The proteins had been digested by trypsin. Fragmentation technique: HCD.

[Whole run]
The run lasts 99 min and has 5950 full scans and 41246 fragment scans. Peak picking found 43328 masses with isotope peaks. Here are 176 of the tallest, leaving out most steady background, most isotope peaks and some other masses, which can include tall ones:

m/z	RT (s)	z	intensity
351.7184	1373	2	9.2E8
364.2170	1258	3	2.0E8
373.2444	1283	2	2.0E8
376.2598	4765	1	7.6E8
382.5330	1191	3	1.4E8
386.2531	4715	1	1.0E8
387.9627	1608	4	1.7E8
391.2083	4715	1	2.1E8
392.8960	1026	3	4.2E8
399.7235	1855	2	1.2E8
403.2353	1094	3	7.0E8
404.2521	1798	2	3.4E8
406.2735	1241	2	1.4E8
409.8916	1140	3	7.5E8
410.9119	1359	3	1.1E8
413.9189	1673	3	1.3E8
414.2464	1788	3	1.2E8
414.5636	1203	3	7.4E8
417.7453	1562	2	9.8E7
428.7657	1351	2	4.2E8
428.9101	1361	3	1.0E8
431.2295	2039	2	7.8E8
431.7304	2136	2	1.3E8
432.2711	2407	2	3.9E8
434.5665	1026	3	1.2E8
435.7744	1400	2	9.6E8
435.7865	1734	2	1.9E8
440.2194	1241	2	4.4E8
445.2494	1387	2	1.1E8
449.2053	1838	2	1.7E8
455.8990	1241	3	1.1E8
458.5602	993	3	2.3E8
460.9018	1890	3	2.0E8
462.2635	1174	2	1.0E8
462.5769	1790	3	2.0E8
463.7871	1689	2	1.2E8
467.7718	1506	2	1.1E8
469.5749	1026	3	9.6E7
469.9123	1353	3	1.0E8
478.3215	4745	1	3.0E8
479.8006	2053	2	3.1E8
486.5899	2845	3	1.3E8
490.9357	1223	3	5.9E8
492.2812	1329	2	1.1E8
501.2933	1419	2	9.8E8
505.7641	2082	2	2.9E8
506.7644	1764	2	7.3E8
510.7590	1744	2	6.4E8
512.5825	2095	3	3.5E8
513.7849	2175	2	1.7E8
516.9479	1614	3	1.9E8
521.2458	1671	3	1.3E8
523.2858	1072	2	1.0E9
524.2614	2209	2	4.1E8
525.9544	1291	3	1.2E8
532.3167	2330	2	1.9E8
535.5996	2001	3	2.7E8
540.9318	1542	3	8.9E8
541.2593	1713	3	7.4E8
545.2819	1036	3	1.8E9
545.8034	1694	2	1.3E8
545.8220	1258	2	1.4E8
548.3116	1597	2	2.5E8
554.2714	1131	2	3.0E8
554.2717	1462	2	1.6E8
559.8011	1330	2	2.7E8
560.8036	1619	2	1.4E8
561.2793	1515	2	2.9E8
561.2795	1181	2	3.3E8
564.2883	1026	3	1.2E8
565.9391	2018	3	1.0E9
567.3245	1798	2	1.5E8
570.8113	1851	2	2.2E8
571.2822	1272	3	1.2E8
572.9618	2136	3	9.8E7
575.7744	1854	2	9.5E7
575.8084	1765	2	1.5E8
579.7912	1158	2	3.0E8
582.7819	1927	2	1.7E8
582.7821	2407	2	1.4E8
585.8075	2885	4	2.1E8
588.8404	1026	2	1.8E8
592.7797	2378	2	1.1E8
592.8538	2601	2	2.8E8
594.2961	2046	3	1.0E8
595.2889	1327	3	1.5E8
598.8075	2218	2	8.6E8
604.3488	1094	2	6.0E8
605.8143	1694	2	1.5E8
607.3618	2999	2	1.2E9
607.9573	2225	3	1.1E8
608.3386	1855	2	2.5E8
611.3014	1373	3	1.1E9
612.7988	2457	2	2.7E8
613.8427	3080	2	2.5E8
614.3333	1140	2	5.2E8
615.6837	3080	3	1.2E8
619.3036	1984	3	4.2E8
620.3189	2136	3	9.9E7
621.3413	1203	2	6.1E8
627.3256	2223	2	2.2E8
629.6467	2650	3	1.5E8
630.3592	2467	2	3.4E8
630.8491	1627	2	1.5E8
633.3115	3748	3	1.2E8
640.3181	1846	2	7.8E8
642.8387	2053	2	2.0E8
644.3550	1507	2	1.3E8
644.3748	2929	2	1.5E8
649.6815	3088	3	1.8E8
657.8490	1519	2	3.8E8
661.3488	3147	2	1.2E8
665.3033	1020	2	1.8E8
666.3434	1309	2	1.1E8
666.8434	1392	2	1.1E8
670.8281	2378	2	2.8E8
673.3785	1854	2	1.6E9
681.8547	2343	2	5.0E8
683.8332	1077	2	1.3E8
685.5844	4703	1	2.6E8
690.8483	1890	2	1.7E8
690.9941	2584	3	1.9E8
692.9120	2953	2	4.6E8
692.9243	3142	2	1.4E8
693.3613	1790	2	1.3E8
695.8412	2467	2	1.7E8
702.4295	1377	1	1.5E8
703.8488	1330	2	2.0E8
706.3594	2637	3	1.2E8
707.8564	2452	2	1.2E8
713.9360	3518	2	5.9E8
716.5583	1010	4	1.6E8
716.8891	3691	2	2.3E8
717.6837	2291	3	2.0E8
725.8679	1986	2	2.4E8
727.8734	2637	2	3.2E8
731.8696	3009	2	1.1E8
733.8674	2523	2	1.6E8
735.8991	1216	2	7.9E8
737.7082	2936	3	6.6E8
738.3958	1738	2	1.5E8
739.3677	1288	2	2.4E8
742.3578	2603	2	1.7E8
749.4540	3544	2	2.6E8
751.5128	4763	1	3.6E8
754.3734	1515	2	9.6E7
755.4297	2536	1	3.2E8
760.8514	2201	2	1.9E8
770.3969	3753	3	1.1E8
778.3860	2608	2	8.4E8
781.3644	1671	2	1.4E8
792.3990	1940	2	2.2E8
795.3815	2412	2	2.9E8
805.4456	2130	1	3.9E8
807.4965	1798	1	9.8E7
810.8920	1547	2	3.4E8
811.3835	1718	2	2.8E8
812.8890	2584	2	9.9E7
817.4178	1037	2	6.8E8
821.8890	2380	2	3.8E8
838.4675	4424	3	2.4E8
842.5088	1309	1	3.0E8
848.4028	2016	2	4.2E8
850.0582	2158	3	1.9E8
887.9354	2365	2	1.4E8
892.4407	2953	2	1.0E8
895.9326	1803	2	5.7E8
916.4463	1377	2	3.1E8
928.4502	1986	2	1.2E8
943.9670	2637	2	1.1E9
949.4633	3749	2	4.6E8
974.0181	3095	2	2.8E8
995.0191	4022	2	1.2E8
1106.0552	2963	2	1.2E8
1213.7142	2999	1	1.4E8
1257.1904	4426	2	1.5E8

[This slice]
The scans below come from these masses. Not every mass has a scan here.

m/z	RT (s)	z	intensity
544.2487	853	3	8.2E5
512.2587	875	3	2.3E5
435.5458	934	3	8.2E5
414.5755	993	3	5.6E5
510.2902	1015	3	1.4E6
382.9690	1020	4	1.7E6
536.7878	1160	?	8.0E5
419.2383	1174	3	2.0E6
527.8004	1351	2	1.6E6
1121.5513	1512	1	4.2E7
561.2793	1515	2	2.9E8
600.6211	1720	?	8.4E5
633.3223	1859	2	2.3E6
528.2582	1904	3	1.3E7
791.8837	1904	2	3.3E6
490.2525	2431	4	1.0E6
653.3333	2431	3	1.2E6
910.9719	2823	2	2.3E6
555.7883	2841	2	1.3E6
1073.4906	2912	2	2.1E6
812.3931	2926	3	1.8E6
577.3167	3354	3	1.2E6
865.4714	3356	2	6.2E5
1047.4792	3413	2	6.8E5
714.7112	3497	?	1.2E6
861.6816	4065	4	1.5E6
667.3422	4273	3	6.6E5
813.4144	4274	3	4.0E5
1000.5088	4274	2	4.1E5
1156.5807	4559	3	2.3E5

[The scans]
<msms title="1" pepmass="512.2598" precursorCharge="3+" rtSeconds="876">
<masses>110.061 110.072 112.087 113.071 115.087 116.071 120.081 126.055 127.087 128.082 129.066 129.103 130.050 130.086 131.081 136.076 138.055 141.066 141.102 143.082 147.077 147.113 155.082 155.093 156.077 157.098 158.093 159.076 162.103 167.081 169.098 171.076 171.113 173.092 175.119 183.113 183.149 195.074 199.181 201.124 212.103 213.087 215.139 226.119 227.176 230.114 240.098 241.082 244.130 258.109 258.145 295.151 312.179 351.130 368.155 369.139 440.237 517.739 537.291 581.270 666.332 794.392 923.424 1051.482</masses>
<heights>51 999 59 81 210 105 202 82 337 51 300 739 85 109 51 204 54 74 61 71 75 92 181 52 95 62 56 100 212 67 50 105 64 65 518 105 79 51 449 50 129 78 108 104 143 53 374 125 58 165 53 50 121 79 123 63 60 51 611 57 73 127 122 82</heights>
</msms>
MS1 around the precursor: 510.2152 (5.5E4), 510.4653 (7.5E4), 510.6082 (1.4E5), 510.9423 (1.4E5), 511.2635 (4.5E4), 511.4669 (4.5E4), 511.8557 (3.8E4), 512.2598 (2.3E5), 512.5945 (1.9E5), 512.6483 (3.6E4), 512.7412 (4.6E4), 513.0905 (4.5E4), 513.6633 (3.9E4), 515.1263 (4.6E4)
Interpreted peaks: 175.119 is y1 | 312.179 is y2 | 440.237 is y3 | 537.291 is y4 | 666.332 is y5 | 794.392 is y6 | 227.176 is b2 | 158.093 is y1-NH3 | 295.151 is y2-NH3 | 517.739 is y8-NH3++ | 581.270 is y9-H2O++ | 199.181 is a2 | 110.072 is Imm-H | 112.087 is Imm-R-NH3
Interpretation: LLEQQEQEPQHR (99%)

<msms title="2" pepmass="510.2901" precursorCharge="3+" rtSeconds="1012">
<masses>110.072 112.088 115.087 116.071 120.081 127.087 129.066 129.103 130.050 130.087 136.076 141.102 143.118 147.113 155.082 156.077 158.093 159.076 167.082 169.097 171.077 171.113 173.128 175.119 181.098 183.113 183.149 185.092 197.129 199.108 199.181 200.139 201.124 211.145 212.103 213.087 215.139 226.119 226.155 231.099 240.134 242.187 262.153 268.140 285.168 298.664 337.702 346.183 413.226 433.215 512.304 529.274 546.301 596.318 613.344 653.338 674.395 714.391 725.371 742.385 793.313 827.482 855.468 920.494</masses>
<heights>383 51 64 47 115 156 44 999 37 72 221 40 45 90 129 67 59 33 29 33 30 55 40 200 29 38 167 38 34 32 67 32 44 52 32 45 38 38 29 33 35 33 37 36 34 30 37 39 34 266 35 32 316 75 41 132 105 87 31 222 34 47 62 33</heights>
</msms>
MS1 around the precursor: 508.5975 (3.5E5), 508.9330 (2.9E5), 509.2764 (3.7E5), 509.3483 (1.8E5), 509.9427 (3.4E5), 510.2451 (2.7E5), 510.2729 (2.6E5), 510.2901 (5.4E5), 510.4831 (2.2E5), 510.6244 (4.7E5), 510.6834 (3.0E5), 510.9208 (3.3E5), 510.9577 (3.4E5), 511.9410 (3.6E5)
Interpreted peaks: 175.119 is y1 | 346.183 is y3 | 433.215 is y4 | 546.301 is y5 | 674.395 is y6 | 337.702 is y6++ | 285.168 is b2 | 413.226 is b3 | 613.344 is b5 | 742.385 is b6 | 855.468 is b7 | 158.093 is y1-NH3 | 529.274 is y5-NH3 | 268.140 is b2-NH3 | 596.318 is b5-NH3 | 298.664 is b5-NH3++ | 714.391 is a6 | 112.088 is Imm-R-NH3
Interpretation: QRQVTELKLSGNR (99%)

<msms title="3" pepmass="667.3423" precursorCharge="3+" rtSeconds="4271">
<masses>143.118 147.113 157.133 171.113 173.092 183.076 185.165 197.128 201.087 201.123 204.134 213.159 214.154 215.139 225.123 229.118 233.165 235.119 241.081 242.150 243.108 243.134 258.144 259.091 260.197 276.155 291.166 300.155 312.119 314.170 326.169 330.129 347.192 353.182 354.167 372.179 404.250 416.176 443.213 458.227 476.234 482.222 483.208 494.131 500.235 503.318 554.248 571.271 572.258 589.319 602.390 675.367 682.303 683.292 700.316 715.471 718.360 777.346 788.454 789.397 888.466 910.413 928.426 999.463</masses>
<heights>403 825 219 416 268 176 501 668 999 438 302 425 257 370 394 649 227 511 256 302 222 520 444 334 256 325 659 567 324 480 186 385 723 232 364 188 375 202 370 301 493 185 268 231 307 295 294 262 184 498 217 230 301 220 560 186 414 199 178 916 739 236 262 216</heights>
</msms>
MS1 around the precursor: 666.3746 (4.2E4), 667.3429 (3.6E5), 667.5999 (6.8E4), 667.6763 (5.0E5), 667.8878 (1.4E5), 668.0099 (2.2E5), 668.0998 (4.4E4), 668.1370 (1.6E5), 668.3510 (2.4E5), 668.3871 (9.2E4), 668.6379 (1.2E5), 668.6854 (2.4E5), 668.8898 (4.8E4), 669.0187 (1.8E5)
Interpreted peaks: 147.113 is y1 | 276.155 is y2 | 347.192 is y3 | 476.234 is y4 | 589.319 is y5 | 718.360 is y6 | 789.397 is y7 | 888.466 is y8 | 242.150 is b2 | 500.235 is b4 | 571.271 is b5 | 700.316 is b6 | 928.426 is b8 | 999.463 is b9 | 258.144 is y2-H2O | 458.227 is y4-H2O | 225.123 is b2-NH3 | 353.182 is b3-H2O | 354.167 is b3-NH3 | 482.222 is b4-H2O | 483.208 is b4-NH3 | 554.248 is b5-NH3 | 682.303 is b6-H2O | 683.292 is b6-NH3 | 910.413 is b8-H2O | 214.154 is a2 | 143.118 is internal VA-CO | 171.113 is internal VA | 173.092 is internal EA-CO | 183.076 is internal EA-H2O | 185.165 is internal IV-CO | 201.087 is internal EA | 201.123 is internal ID-CO | 213.159 is internal IV | 215.139 is internal LE-CO | 229.118 is internal ID | 241.081 is internal EE-H2O | 243.134 is internal LE | 259.091 is internal EE | 300.155 is internal IDA | 312.119 is internal EEA-H2O | 314.170 is internal AEI | 330.129 is internal EEA | 372.179 is internal LEE | 443.213 is internal LEEA
Interpretation: QLEEAEIDAIVAEIEAEK (99%)

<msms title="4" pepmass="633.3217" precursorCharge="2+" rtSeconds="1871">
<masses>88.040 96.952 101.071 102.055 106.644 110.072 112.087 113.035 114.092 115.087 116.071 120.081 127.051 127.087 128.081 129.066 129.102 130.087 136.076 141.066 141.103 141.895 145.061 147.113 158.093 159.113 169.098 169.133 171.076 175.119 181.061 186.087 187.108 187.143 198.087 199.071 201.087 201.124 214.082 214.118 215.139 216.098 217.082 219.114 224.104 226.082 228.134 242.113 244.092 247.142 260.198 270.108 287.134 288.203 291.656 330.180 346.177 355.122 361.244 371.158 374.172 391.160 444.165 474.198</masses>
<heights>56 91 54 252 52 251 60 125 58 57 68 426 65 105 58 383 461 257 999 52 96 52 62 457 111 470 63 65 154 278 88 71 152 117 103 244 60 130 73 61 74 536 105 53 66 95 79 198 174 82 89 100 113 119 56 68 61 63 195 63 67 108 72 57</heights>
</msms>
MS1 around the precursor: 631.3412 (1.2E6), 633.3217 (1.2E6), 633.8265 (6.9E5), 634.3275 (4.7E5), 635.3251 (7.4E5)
Interpreted peaks: 147.113 is y1 | 260.198 is y2 | 361.244 is y3 | 216.098 is b2 | 287.134 is b3 | 129.102 is y1-H2O | 130.087 is y1-NH3 | 198.087 is b2-H2O | 199.071 is b2-NH3 | 270.108 is b3-NH3 | 391.160 is internal NEF | 102.055 is Imm-E | 120.081 is Imm-F
Interpretation: TNAENEFVTIK (65%) / none of these (35%)

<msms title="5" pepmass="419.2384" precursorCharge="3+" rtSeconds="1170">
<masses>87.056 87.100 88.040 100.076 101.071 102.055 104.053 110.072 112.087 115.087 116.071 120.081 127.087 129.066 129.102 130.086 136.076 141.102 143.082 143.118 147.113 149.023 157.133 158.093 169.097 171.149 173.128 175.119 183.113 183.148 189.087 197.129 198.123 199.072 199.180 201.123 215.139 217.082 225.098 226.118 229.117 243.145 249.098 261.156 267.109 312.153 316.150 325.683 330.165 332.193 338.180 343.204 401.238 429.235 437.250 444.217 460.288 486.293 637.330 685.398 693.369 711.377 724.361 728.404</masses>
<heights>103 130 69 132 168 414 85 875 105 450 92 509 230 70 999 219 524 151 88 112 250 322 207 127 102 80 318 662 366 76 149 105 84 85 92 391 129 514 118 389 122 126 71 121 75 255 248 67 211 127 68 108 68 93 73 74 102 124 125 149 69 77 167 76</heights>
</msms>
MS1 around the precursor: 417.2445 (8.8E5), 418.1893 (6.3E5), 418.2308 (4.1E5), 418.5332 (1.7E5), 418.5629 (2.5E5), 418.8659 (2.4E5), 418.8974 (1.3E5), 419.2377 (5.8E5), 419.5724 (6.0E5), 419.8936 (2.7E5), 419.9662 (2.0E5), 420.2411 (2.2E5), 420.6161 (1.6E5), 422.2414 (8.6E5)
Interpreted peaks: no assignments
Interpretation: unknown

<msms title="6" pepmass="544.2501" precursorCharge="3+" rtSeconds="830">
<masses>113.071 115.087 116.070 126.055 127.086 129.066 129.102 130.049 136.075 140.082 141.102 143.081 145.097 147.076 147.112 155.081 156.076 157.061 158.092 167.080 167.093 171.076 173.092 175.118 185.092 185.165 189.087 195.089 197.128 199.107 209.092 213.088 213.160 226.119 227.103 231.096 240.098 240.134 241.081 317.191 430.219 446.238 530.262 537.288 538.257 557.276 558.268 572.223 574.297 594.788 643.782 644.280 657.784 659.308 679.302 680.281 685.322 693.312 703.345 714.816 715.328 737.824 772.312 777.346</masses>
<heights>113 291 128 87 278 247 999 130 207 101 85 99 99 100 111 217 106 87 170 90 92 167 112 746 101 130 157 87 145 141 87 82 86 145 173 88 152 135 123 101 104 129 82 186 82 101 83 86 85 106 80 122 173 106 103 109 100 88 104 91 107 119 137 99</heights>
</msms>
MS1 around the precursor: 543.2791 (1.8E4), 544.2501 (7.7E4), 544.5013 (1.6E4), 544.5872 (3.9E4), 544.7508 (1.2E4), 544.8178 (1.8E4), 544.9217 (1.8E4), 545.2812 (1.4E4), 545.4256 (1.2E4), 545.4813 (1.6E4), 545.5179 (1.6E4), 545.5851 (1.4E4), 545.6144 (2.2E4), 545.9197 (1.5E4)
Interpreted peaks: 175.118 is y1 | 317.191 is y3 | 446.238 is y4 | 574.297 is y5 | 703.345 is y6 | 430.219 is y7++ | 530.262 is y9++ | 594.788 is y10++ | 659.308 is y11++ | 572.223 is b4 | 772.312 is b6 | 657.784 is b10++ | 693.312 is b11++ | 158.092 is y1-NH3 | 557.276 is y5-NH3 | 685.322 is y6-H2O | 130.049 is a1 | 538.257 is prec-H2O+++
Interpretation: [Formyl]-EREEAEREQEAAR (70%) / none of these (30%)

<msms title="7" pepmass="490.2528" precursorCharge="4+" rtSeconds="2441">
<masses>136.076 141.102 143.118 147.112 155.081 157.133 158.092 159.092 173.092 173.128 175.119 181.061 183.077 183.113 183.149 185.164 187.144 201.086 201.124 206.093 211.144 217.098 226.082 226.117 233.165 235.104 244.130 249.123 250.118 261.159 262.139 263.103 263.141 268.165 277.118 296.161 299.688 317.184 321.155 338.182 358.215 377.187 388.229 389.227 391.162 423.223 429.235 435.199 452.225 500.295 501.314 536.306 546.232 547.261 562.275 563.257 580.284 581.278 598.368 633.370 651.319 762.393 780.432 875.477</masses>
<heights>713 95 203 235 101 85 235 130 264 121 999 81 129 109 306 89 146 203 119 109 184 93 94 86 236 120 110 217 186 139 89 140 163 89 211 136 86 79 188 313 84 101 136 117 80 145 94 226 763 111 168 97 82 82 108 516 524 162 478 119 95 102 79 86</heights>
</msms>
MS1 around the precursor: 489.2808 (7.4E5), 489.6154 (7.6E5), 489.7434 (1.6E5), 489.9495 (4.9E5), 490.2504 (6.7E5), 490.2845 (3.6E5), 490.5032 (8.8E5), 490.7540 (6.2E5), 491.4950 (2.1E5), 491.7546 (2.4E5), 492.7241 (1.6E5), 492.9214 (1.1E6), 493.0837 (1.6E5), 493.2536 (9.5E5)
Interpreted peaks: 175.119 is y1 | 338.182 is y2 | 452.225 is y3 | 580.284 is y4 | 263.103 is b2 | 391.162 is b3 | 547.261 is b4 | 762.393 is b6 | 875.477 is b7 | 158.092 is y1-NH3 | 321.155 is y2-NH3 | 435.199 is y3-NH3 | 562.275 is y4-H2O | 563.257 is y4-NH3 | 429.235 is b7-H2O++ | 233.165 is internal IF-CO | 249.123 is internal FE-CO | 261.159 is internal IF | 277.118 is internal FE | 500.295 is internal QRSK | 136.076 is Imm-Y
Interpretation: FDQRSKIFENLQNYR (99%)

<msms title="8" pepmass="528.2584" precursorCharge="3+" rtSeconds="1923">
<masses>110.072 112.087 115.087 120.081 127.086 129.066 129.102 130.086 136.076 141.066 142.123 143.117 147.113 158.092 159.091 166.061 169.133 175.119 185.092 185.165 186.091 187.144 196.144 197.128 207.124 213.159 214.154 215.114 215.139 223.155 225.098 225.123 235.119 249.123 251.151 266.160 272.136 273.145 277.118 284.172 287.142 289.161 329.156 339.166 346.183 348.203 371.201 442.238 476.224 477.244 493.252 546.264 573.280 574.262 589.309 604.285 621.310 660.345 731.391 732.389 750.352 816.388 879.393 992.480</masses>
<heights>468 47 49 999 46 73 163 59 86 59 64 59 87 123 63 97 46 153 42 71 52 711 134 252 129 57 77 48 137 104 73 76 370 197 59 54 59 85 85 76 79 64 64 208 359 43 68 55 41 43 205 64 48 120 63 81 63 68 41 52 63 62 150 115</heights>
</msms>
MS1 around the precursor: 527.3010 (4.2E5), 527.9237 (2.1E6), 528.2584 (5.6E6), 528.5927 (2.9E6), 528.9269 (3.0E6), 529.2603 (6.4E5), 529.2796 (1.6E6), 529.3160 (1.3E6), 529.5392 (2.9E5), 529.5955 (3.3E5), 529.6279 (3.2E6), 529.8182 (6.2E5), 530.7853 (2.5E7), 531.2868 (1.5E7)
Interpreted peaks: 175.119 is y1 | 289.161 is y3 | 346.183 is y4 | 493.252 is y5 | 621.310 is y6 | 750.352 is y7 | 879.393 is y8 | 992.480 is y9 | 158.092 is y1-NH3 | 215.114 is y2-NH3 | 272.136 is y3-NH3 | 329.156 is y4-NH3 | 476.224 is y5-NH3 | 604.285 is y6-NH3 | 225.123 is b2-NH3 | 339.166 is b3-H2O | 573.280 is b5-H2O | 574.262 is b5-NH3 | 287.142 is b5-H2O++ | 816.388 is b7-NH3 | 214.154 is a2 | 207.124 is internal PH-CO | 223.155 is internal HI-CO | 235.119 is internal PH | 251.151 is internal HI | 348.203 is internal PHI | 477.244 is internal PHIE | 110.072 is Imm-H | 112.087 is Imm-R-NH3 | 120.081 is Imm-F
Interpretation: QLDPHIEEQFGGGR (99%)

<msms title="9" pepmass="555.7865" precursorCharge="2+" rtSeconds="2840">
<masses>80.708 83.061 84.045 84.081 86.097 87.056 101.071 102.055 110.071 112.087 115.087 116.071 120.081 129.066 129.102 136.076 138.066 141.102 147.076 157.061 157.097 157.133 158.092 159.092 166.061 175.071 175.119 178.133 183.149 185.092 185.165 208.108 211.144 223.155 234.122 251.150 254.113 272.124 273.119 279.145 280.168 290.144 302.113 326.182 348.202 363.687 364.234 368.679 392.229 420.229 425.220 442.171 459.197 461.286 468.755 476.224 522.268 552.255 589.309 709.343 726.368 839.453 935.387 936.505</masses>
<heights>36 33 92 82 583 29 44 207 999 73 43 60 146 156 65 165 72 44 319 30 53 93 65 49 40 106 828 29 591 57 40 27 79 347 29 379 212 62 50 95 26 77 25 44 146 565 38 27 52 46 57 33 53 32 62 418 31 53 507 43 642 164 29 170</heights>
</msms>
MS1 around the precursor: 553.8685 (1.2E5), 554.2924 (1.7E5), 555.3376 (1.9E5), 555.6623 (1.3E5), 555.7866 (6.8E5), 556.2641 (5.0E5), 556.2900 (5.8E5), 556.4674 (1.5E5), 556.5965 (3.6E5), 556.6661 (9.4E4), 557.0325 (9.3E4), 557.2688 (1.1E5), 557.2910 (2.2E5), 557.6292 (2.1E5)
Interpreted peaks: 175.119 is y1 | 290.144 is y2 | 476.224 is y3 | 589.309 is y4 | 726.368 is y5 | 363.687 is y5++ | 839.453 is y6 | 420.229 is y6++ | 936.505 is y7 | 468.755 is y7++ | 175.071 is b2 | 272.124 is b3 | 522.268 is b5 | 158.092 is y1-NH3 | 273.119 is y2-NH3 | 459.197 is y3-NH3 | 709.343 is y5-NH3 | 157.061 is b2-H2O | 254.113 is b3-H2O | 147.076 is a2 | 157.097 is internal SP-CO | 183.149 is internal PI-CO | 185.092 is internal SP | 211.144 is internal PI | 223.155 is internal IH-CO | 251.150 is internal IH | 302.113 is internal WD | 348.202 is internal PIH | 364.234 is internal IHI | 461.286 is internal PIHI | 552.255 is internal HIWD | 86.097 is Imm-L/I | 110.071 is Imm-H | 112.087 is Imm-R-NH3 | 159.092 is Imm-W
Interpretation: SSPIHIWDR (99%)

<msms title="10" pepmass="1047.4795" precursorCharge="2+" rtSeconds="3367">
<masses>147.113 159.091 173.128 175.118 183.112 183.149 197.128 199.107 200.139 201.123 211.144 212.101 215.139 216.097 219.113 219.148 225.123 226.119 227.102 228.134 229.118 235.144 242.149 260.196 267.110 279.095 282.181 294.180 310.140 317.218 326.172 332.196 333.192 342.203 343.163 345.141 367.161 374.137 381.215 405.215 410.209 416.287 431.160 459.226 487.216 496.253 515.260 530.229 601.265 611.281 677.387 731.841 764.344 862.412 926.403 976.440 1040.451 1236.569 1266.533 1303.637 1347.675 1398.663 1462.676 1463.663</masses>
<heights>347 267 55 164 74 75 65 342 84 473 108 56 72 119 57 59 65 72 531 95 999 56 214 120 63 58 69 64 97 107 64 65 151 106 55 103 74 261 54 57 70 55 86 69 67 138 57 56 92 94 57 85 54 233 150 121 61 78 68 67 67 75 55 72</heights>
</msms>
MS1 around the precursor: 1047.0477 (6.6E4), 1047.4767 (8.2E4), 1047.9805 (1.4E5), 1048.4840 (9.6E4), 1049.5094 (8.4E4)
Interpreted peaks: 147.113 is y1 | 333.192 is y2 | 496.253 is y3 | 611.281 is y4 | 926.403 is y7 | 1040.451 is y8 | 229.118 is b2 | 342.203 is b3 | 862.412 is y7-CH4SO | 1236.569 is y10-CH4SO | 201.123 is a2 | 374.137 is internal PEM[Oxidation] | 431.160 is internal PM[Oxidation]AD | 601.265 is internal PEM[Oxidation]IN | 159.091 is Imm-W
Interpretation: VEIPEPEM[Oxidation]INPM[Oxidation]ADYWK (70%) / none of these (30%)

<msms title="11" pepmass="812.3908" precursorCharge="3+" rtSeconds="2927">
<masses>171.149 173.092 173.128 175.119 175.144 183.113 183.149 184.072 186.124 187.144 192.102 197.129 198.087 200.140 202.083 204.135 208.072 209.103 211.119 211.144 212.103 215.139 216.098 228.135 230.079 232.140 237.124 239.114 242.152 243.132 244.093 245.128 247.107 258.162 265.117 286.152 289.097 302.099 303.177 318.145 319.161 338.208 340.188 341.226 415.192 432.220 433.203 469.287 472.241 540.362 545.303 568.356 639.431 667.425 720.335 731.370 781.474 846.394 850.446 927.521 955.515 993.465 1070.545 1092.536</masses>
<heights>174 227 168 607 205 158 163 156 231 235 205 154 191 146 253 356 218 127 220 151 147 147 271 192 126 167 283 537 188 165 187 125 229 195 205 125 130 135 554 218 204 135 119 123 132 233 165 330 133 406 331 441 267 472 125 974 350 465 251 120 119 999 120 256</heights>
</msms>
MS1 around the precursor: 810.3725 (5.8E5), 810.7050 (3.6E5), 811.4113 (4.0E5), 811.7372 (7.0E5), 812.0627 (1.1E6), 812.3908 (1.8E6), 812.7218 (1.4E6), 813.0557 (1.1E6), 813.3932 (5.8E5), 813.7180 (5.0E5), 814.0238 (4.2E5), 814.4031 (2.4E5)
Interpreted peaks: 204.135 is y2 | 319.161 is y3 | 433.203 is y4 | 720.335 is y6 | 173.092 is b2 | 186.124 is y2-H2O | 415.192 is y4-H2O | 318.145 is b3-H2O | 993.465 is b18-NH3++
Interpretation: ATYTLNSDGTVHVLNETWNN[Deamidated]GK (30%) / none of these (70%)

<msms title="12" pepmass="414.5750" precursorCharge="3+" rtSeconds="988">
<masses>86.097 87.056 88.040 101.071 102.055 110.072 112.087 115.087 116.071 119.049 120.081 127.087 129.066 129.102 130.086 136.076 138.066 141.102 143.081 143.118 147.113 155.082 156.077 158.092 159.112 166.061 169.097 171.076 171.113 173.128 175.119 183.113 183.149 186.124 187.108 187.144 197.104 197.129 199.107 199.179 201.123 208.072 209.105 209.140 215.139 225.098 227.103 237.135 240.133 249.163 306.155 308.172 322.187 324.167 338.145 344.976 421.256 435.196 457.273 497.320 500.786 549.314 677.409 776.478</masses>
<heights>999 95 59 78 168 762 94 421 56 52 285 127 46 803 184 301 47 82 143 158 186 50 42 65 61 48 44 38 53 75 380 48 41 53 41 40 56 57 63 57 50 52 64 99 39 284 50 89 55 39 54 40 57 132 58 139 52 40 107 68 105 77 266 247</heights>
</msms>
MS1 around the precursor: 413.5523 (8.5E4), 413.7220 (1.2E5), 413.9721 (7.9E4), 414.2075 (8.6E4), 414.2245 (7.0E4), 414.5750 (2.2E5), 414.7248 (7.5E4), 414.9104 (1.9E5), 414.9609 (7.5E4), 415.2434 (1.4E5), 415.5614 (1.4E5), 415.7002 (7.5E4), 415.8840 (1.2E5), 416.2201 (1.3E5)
Interpreted peaks: 175.119 is y1 | 322.187 is y2 | 421.256 is y3 | 549.314 is y4 | 677.409 is y5 | 776.478 is y6 | 457.273 is y7++ | 500.786 is y8++ | 143.081 is b2 | 158.092 is y1-NH3 | 115.087 is a2 | 306.155 is internal VSH-H2O | 324.167 is internal VSH | 101.071 is Imm-Q | 110.072 is Imm-H | 112.087 is Imm-R-NH3 | 120.081 is Imm-F
Interpretation: AAVSHVKQVFR (99%)

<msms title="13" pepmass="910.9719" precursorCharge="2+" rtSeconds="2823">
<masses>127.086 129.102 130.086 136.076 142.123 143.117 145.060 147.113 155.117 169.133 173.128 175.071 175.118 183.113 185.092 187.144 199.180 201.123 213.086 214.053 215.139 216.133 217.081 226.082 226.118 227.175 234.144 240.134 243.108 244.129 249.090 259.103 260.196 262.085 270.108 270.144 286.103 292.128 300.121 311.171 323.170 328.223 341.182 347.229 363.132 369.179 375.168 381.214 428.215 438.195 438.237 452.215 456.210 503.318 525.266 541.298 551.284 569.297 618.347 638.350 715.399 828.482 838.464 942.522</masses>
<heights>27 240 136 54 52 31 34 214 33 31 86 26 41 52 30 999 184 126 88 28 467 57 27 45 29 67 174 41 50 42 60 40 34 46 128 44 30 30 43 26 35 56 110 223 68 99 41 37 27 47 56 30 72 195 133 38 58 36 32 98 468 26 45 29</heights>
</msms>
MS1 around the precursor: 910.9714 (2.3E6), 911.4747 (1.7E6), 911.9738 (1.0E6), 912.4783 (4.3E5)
Interpreted peaks: 147.113 is y1 | 260.196 is y2 | 347.229 is y3 | 503.318 is y5 | 618.347 is y6 | 715.399 is y7 | 828.482 is y8 | 942.522 is y9 | 215.139 is b2 | 328.223 is b3 | 129.102 is y1-H2O | 130.086 is y1-NH3 | 187.144 is a2 | 173.128 is internal LS-CO | 175.071 is internal SS | 183.113 is internal LS-H2O | 185.092 is internal PD-CO | 199.180 is internal IL-CO | 201.123 is internal LS | 213.086 is internal PD | 217.081 is internal SE | 226.118 is internal GVS-H2O | 227.175 is internal IL | 244.129 is internal GVS | 249.090 is internal TM[Oxidation] | 262.085 is internal M[Oxidation]N | 270.108 is internal PDG | 363.132 is internal TM[Oxidation]N | 369.179 is internal PDGV | 375.168 is internal M[Oxidation]NI | 456.210 is internal PDGVS | 569.297 is internal PDGVSI
Interpretation: TILSSETM[Oxidation]NIPDGVSIK (99%)

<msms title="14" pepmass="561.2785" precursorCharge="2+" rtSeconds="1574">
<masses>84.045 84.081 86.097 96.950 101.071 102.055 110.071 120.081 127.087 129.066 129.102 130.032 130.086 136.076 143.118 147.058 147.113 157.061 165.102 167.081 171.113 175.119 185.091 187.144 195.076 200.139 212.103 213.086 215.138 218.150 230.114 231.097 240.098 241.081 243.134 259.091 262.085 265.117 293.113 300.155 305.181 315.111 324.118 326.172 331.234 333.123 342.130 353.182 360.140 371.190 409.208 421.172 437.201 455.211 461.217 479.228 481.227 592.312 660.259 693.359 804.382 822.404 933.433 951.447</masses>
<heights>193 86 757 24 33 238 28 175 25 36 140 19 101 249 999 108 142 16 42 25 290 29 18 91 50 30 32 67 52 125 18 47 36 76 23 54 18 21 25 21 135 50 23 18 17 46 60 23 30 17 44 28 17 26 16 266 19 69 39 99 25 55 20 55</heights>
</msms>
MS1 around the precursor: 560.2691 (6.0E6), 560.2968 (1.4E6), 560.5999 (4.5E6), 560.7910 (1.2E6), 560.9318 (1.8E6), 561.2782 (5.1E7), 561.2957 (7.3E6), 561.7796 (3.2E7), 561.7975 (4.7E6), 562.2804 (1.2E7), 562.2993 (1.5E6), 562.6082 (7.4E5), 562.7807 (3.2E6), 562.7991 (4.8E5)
Interpreted peaks: 147.113 is y1 | 218.150 is y2 | 479.228 is y4 | 592.312 is y5 | 693.359 is y6 | 822.404 is y7 | 951.447 is y8 | 171.113 is b2 | 300.155 is b3 | 129.102 is y1-H2O | 130.086 is y1-NH3 | 200.139 is y2-H2O | 461.217 is y4-H2O | 933.433 is y8-H2O | 143.118 is a2 | 187.144 is internal TI-CO | 213.086 is internal ET-H2O | 215.138 is internal TI | 231.097 is internal ET | 241.081 is internal EE-H2O | 243.134 is internal LE | 259.091 is internal EE | 262.085 is internal C[Carbamidomethyl]T | 315.111 is internal C[Carbamidomethyl]TA-H2O | 333.123 is internal C[Carbamidomethyl]TA | 342.130 is internal EET-H2O | 360.140 is internal EET | 84.045 is Imm-E-H2O | 84.081 is Imm-K-NH3 | 86.097 is Imm-L/I | 102.055 is Imm-E
Interpretation: GLEETIC[Carbamidomethyl]TAK (99%)

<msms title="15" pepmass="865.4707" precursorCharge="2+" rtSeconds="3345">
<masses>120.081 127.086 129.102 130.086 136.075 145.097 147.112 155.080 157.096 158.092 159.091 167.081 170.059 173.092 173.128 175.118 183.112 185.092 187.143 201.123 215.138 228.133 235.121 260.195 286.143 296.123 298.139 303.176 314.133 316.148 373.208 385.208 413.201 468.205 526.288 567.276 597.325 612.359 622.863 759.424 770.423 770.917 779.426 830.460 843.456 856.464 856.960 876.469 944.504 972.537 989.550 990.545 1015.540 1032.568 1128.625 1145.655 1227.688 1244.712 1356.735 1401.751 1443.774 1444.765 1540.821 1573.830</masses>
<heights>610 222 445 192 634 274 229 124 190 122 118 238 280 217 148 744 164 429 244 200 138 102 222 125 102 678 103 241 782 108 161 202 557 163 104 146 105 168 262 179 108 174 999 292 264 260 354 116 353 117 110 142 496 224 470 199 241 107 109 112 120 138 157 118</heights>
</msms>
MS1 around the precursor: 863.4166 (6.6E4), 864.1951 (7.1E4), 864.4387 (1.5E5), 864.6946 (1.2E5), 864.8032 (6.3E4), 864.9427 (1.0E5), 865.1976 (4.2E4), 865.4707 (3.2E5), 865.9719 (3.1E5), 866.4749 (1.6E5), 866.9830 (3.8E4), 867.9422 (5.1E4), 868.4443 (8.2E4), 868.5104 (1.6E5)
Interpreted peaks: 175.118 is y1 | 303.176 is y2 | 1032.568 is y9 | 1145.655 is y10 | 1244.712 is y11 | 622.863 is y11++ | 779.426 is y14++ | 173.092 is b2 | 158.092 is y1-NH3 | 612.359 is y5-NH3 | 759.424 is y6-NH3 | 830.460 is y7-NH3 | 944.504 is y8-NH3 | 1015.540 is y9-NH3 | 1128.625 is y10-NH3 | 1227.688 is y11-NH3 | 1356.735 is y12-NH3 | 1443.774 is y13-NH3 | 1540.821 is y14-NH3 | 770.423 is y14-H2O++ | 770.917 is y14-NH3++ | 155.080 is b2-H2O | 468.205 is b5-H2O | 567.276 is b6-H2O | 145.097 is a2 | 856.464 is prec-H2O++ | 856.960 is prec-NH3++ | 157.096 is internal PS-CO | 167.081 is internal PS-H2O | 185.092 is internal PS | 296.123 is internal PSE-H2O | 298.139 is internal SEV-H2O | 314.133 is internal PSE | 316.148 is internal SEV | 413.201 is internal PSEV | 526.288 is internal PSEVL | 597.325 is internal PSEVLA | 120.081 is Imm-F
Interpretation: ATPSEVLANAFGLRQR (90%)

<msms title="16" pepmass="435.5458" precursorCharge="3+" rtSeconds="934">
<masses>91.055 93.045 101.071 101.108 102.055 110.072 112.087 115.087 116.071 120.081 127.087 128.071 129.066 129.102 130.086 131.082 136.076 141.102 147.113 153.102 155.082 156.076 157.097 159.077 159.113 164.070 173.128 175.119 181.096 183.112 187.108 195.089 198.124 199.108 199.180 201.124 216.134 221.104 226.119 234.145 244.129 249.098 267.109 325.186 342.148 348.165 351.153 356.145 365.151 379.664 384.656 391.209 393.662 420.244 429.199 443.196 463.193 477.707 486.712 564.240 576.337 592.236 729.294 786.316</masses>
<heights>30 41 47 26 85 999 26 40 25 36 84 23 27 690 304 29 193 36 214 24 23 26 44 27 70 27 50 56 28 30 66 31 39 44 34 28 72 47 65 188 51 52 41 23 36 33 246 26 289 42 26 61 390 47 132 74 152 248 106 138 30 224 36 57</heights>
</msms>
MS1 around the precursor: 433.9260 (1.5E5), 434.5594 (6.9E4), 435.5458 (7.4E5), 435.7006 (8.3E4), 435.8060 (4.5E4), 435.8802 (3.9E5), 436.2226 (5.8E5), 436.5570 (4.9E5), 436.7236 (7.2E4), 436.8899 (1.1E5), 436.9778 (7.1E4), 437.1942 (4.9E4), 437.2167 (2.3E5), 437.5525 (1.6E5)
Interpreted peaks: 147.113 is y1 | 234.145 is y2 | 420.244 is y4 | 576.337 is y6 | 348.165 is b2 | 463.193 is b3 | 592.236 is b4 | 729.294 is b5 | 365.151 is b5++ | 786.316 is b6 | 393.662 is b6++ | 443.196 is b7++ | 486.712 is b8++ | 129.102 is y1-H2O | 130.086 is y1-NH3 | 216.134 is y2-H2O | 356.145 is b5-H2O++ | 384.656 is b6-H2O++ | 477.707 is b8-H2O++ | 164.070 is a1 | 564.240 is a4 | 157.097 is internal GV | 159.113 is internal VS-CO | 187.108 is internal VS | 195.089 is internal HG | 226.119 is internal GVS-H2O | 244.129 is internal GVS | 249.098 is internal EH-H2O | 267.109 is internal EH | 101.108 is Imm-K | 102.055 is Imm-E | 110.072 is Imm-H | 112.087 is Imm-R-NH3 | 136.076 is Imm-Y
Interpretation: [Formyl]-YRDEHGVSVSK (85%) / none of these (15%)

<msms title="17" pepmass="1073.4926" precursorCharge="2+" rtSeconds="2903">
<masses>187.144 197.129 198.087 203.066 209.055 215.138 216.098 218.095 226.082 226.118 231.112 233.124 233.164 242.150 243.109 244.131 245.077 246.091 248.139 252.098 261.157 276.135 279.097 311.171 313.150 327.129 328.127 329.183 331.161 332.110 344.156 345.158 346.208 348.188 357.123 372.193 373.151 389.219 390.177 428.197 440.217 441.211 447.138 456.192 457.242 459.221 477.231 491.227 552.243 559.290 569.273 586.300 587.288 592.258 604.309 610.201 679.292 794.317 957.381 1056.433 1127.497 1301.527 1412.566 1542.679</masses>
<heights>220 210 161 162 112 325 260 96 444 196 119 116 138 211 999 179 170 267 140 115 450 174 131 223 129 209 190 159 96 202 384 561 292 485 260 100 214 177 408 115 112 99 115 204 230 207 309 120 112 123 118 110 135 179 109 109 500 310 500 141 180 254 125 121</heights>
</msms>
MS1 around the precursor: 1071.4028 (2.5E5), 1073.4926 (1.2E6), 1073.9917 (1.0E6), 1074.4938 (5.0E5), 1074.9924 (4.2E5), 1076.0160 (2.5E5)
Interpreted peaks: 261.157 is y2 | 348.188 is y3 | 477.231 is y4 | 592.258 is y5 | 679.292 is y6 | 794.317 is y7 | 957.381 is y8 | 1127.497 is y10 | 1301.527 is y11 | 1542.679 is y13 | 215.138 is b2 | 329.183 is b3 | 457.242 is b4 | 604.309 is b5 | 244.131 is y2-NH3 | 331.161 is y3-NH3 | 459.221 is y4-H2O | 1412.566 is y12-NH3 | 197.129 is b2-H2O | 311.171 is b3-H2O | 440.217 is b4-NH3 | 586.300 is b5-H2O | 587.288 is b5-NH3 | 187.144 is a2 | 198.087 is internal TN-H2O | 203.066 is internal DS | 216.098 is internal TN | 218.095 is internal C[Propionamide]A-CO | 242.150 is internal LQ | 243.109 is internal NQ | 245.077 is internal DE | 246.091 is internal C[Propionamide]A | 248.139 is internal QF-CO | 276.135 is internal QF | 279.097 is internal YD | 332.110 is internal SDE | 344.156 is internal TNQ | 345.158 is internal C[Propionamide]AV | 389.219 is internal QFL | 390.177 is internal NQF | 447.138 is internal DSDE | 491.227 is internal TNQF
Interpretation: LTNQFLQC[Propionamide]AVYDSDESNK (75%) / none of these (25%)

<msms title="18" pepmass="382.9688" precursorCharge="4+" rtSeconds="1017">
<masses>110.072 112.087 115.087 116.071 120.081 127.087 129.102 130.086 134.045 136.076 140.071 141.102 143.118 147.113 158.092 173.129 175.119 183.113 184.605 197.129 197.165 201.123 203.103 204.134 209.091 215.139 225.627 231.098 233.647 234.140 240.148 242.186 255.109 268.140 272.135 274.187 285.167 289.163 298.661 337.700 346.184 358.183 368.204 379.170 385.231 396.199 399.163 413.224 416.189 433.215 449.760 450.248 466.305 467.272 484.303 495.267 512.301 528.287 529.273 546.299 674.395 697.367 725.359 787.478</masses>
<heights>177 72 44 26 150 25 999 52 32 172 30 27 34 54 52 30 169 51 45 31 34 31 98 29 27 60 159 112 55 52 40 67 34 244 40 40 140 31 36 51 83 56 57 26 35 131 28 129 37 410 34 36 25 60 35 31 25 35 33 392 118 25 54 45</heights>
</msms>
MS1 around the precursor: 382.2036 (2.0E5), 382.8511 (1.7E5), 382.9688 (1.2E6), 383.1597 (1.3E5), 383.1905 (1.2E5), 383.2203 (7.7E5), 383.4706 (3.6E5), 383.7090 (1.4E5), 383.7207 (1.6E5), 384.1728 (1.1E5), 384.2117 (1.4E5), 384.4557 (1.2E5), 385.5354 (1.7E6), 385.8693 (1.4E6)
The same neutral mass as scan 2, in a different charge state and at about the same time. Shared peaks include that scan's b2, b3, y1, y3, y4, y5, y6 and y6++.
Interpreted peaks: 175.119 is y1 | 289.163 is y2 | 346.184 is y3 | 433.215 is y4 | 546.299 is y5 | 674.395 is y6 | 337.700 is y6++ | 787.478 is y7 | 285.167 is b2 | 413.224 is b3 | 158.092 is y1-NH3 | 272.135 is y2-NH3 | 416.189 is y4-NH3 | 528.287 is y5-H2O | 529.273 is y5-NH3 | 449.760 is y8-H2O++ | 450.248 is y8-NH3++ | 268.140 is b2-NH3 | 396.199 is b3-NH3 | 495.267 is b4-NH3 | 298.661 is b5-NH3++ | 725.359 is b6-NH3 | 385.231 is a3 | 173.129 is internal VT-CO | 183.113 is internal VT-H2O | 201.123 is internal VT | 203.103 is internal TE-CO | 231.098 is internal TE | 242.186 is internal LK | 112.087 is Imm-R-NH3
Interpretation: QRQVTELKLSGNR (99%)

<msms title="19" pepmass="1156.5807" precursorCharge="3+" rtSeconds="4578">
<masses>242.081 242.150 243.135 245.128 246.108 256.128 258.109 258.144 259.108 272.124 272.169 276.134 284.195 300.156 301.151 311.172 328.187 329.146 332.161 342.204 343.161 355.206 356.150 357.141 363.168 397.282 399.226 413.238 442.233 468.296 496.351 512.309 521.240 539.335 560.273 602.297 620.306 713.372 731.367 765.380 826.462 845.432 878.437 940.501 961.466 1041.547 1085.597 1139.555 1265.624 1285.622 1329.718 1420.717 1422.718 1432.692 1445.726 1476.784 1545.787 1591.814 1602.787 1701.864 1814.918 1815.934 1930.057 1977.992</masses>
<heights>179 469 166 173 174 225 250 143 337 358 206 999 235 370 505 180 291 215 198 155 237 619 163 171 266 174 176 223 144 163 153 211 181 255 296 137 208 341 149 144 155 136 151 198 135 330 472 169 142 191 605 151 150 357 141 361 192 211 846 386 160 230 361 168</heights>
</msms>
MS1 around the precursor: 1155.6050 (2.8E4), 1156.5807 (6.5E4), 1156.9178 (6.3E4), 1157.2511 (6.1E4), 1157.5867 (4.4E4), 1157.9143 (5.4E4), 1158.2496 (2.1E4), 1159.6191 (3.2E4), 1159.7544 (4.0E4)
Interpreted peaks: 355.206 is y3 | 468.296 is y4 | 539.335 is y5 | 713.372 is y6 | 826.462 is y7 | 940.501 is y8 | 1041.547 is y9 | 1285.622 is y11 | 1432.692 is y12 | 1545.787 is y13 | 1602.787 is y14 | 1701.864 is y15 | 1814.918 is y16 | 1977.992 is y17 | 276.134 is b2 | 363.168 is b3 | 521.240 is b5 | 620.306 is b6 | 1139.555 is y10-NH3 | 259.108 is b2-NH3 | 602.297 is b6-H2O | 242.150 is internal LQ | 246.108 is internal SSA | 258.109 is internal QE | 258.144 is internal SAV | 272.124 is internal EAA | 329.146 is internal QEA | 343.161 is internal AAEA | 442.233 is internal ALQE | 1815.934 is y16 isotope
Interpretation: FQSSAVSALQEAAEAYLVGLFEDTNLC[Propionamide]AIHAK (45%) / FQSSAVSALQEAAEAYLVGLFEDTNIC[Propionamide]AIHAK (45%)
Mass alone cannot separate the I and L versions.

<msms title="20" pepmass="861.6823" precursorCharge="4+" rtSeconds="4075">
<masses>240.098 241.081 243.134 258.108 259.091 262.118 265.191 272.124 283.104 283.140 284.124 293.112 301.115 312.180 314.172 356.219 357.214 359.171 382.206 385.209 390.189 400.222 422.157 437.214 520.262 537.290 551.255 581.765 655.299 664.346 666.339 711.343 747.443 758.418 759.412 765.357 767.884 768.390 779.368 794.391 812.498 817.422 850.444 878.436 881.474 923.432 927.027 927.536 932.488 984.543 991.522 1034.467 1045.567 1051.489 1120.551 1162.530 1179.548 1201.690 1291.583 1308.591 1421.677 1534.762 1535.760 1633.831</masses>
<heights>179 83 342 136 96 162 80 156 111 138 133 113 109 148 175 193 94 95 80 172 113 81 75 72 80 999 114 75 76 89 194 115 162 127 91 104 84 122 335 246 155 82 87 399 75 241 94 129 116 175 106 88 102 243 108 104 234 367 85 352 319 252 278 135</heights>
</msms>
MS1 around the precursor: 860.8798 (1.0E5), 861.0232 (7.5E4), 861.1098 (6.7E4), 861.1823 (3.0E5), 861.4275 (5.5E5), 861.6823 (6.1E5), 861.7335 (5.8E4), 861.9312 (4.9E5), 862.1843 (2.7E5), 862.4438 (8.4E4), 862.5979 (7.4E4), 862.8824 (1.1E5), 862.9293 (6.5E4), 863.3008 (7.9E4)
Interpreted peaks: no assignments
Interpretation: not identified

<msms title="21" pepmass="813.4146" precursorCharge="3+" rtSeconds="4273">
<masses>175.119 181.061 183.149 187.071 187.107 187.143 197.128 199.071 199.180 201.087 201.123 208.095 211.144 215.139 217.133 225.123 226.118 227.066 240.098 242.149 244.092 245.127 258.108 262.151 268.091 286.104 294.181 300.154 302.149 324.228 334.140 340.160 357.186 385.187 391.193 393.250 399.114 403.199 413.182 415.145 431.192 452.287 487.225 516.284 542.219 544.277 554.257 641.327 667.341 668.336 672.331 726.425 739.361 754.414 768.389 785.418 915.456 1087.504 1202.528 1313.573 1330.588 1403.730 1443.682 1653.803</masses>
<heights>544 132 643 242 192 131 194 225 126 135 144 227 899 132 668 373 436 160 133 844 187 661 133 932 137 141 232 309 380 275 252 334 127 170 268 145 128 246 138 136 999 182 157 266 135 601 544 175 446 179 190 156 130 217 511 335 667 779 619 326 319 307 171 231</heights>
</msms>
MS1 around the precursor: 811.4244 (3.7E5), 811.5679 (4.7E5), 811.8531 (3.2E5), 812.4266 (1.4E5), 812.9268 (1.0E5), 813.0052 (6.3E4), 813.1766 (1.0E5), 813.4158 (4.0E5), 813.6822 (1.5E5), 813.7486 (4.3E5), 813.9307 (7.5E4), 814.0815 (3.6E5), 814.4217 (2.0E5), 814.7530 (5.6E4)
Interpreted peaks: 175.119 is y1 | 262.151 is y2 | 391.193 is y3 | 554.257 is y4 | 667.341 is y5 | 768.389 is y6 | 915.456 is y7 | 1087.504 is y9 | 1202.528 is y10 | 1330.588 is y11 | 1443.682 is y12 | 1653.803 is y14 | 242.149 is b2 | 785.418 is b7 | 245.127 is y2-NH3 | 1313.573 is y11-NH3 | 225.123 is b2-NH3 | 668.336 is b6-H2O | 183.149 is internal PL-CO | 187.143 is internal TL-CO | 197.128 is internal VP | 201.087 is internal GE[Methyl] | 211.144 is internal PL | 215.139 is internal TL | 226.118 is internal QP | 244.092 is internal QD | 300.154 is internal GE[Methyl]V | 302.149 is internal PFG | 324.228 is internal PLI | 452.287 is internal PLIQ | 544.277 is internal PFGE[Methyl]V | 641.327 is internal PFGE[Methyl]VP
Interpretation: LQPFGE[Methyl]VPLIQDGDFTLYESR (80%) / none of these (20%)

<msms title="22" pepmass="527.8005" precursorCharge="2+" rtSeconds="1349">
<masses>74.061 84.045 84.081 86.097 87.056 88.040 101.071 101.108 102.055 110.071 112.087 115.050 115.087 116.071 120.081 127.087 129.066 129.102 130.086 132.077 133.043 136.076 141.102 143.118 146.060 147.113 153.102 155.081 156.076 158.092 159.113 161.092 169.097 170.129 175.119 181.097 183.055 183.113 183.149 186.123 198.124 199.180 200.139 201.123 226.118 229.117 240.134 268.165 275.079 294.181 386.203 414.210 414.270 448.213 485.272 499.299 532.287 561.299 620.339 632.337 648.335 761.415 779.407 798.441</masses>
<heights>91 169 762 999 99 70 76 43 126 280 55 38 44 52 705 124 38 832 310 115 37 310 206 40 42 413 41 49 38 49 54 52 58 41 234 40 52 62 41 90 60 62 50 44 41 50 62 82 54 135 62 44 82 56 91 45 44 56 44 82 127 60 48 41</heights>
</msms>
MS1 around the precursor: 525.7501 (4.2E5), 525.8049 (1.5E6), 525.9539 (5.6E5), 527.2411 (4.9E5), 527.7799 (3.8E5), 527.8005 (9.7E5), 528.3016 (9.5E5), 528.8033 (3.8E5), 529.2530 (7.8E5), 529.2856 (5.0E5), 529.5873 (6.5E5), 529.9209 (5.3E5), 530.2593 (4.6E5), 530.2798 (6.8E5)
Interpreted peaks: 147.113 is y1 | 485.272 is b5 | 648.335 is b6 | 129.102 is y1-H2O | 130.086 is y1-NH3 | 87.056 is a1 | 200.139 is a2 | 620.339 is a6 | 84.081 is Imm-K-NH3 | 86.097 is Imm-L/I | 101.108 is Imm-K | 120.081 is Imm-F | 136.076 is Imm-Y
Interpretation: NLSIGYFLK (50%) / none of these (50%)

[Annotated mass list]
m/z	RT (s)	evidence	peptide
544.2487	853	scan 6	[Formyl]-EREEAEREQEAAR (uncertain)
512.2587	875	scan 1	LLEQQEQEPQHR
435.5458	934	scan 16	[Formyl]-YRDEHGVSVSK
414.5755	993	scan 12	AAVSHVKQVFR
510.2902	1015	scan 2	QRQVTELKLSGNR
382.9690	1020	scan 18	QRQVTELKLSGNR
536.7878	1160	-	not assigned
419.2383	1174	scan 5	not assigned
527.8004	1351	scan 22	NLSIGYFLK (only a guess)
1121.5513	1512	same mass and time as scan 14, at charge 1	GLEETIC[Carbamidomethyl]TAK
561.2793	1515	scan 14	GLEETIC[Carbamidomethyl]TAK
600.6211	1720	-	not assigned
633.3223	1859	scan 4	TNAENEFVTIK (uncertain)
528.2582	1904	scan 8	QLDPHIEEQFGGGR
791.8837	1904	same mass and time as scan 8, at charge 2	QLDPHIEEQFGGGR
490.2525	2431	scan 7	FDQRSKIFENLQNYR
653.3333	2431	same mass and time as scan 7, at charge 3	FDQRSKIFENLQNYR
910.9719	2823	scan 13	TILSSETM[Oxidation]NIPDGVSIK
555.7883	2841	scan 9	SSPIHIWDR
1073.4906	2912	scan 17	LTNQFLQC[Propionamide]AVYDSDESNK (uncertain)
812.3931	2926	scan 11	ATYTLNSDGTVHVLNETWNN[Deamidated]GK (only a guess)
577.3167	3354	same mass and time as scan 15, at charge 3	ATPSEVLANAFGLRQR
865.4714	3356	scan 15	ATPSEVLANAFGLRQR
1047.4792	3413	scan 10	VEIPEPEM[Oxidation]INPM[Oxidation]ADYWK (uncertain)
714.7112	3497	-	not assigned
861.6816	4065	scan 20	not assigned
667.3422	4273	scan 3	QLEEAEIDAIVAEIEAEK
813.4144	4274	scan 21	LQPFGE[Methyl]VPLIQDGDFTLYESR (uncertain)
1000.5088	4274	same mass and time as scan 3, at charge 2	QLEEAEIDAIVAEIEAEK
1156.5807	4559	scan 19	FQSSAVSALQEAAEAYLVGLFEDTNLC[Propionamide]AIHAK (I or L uncertain)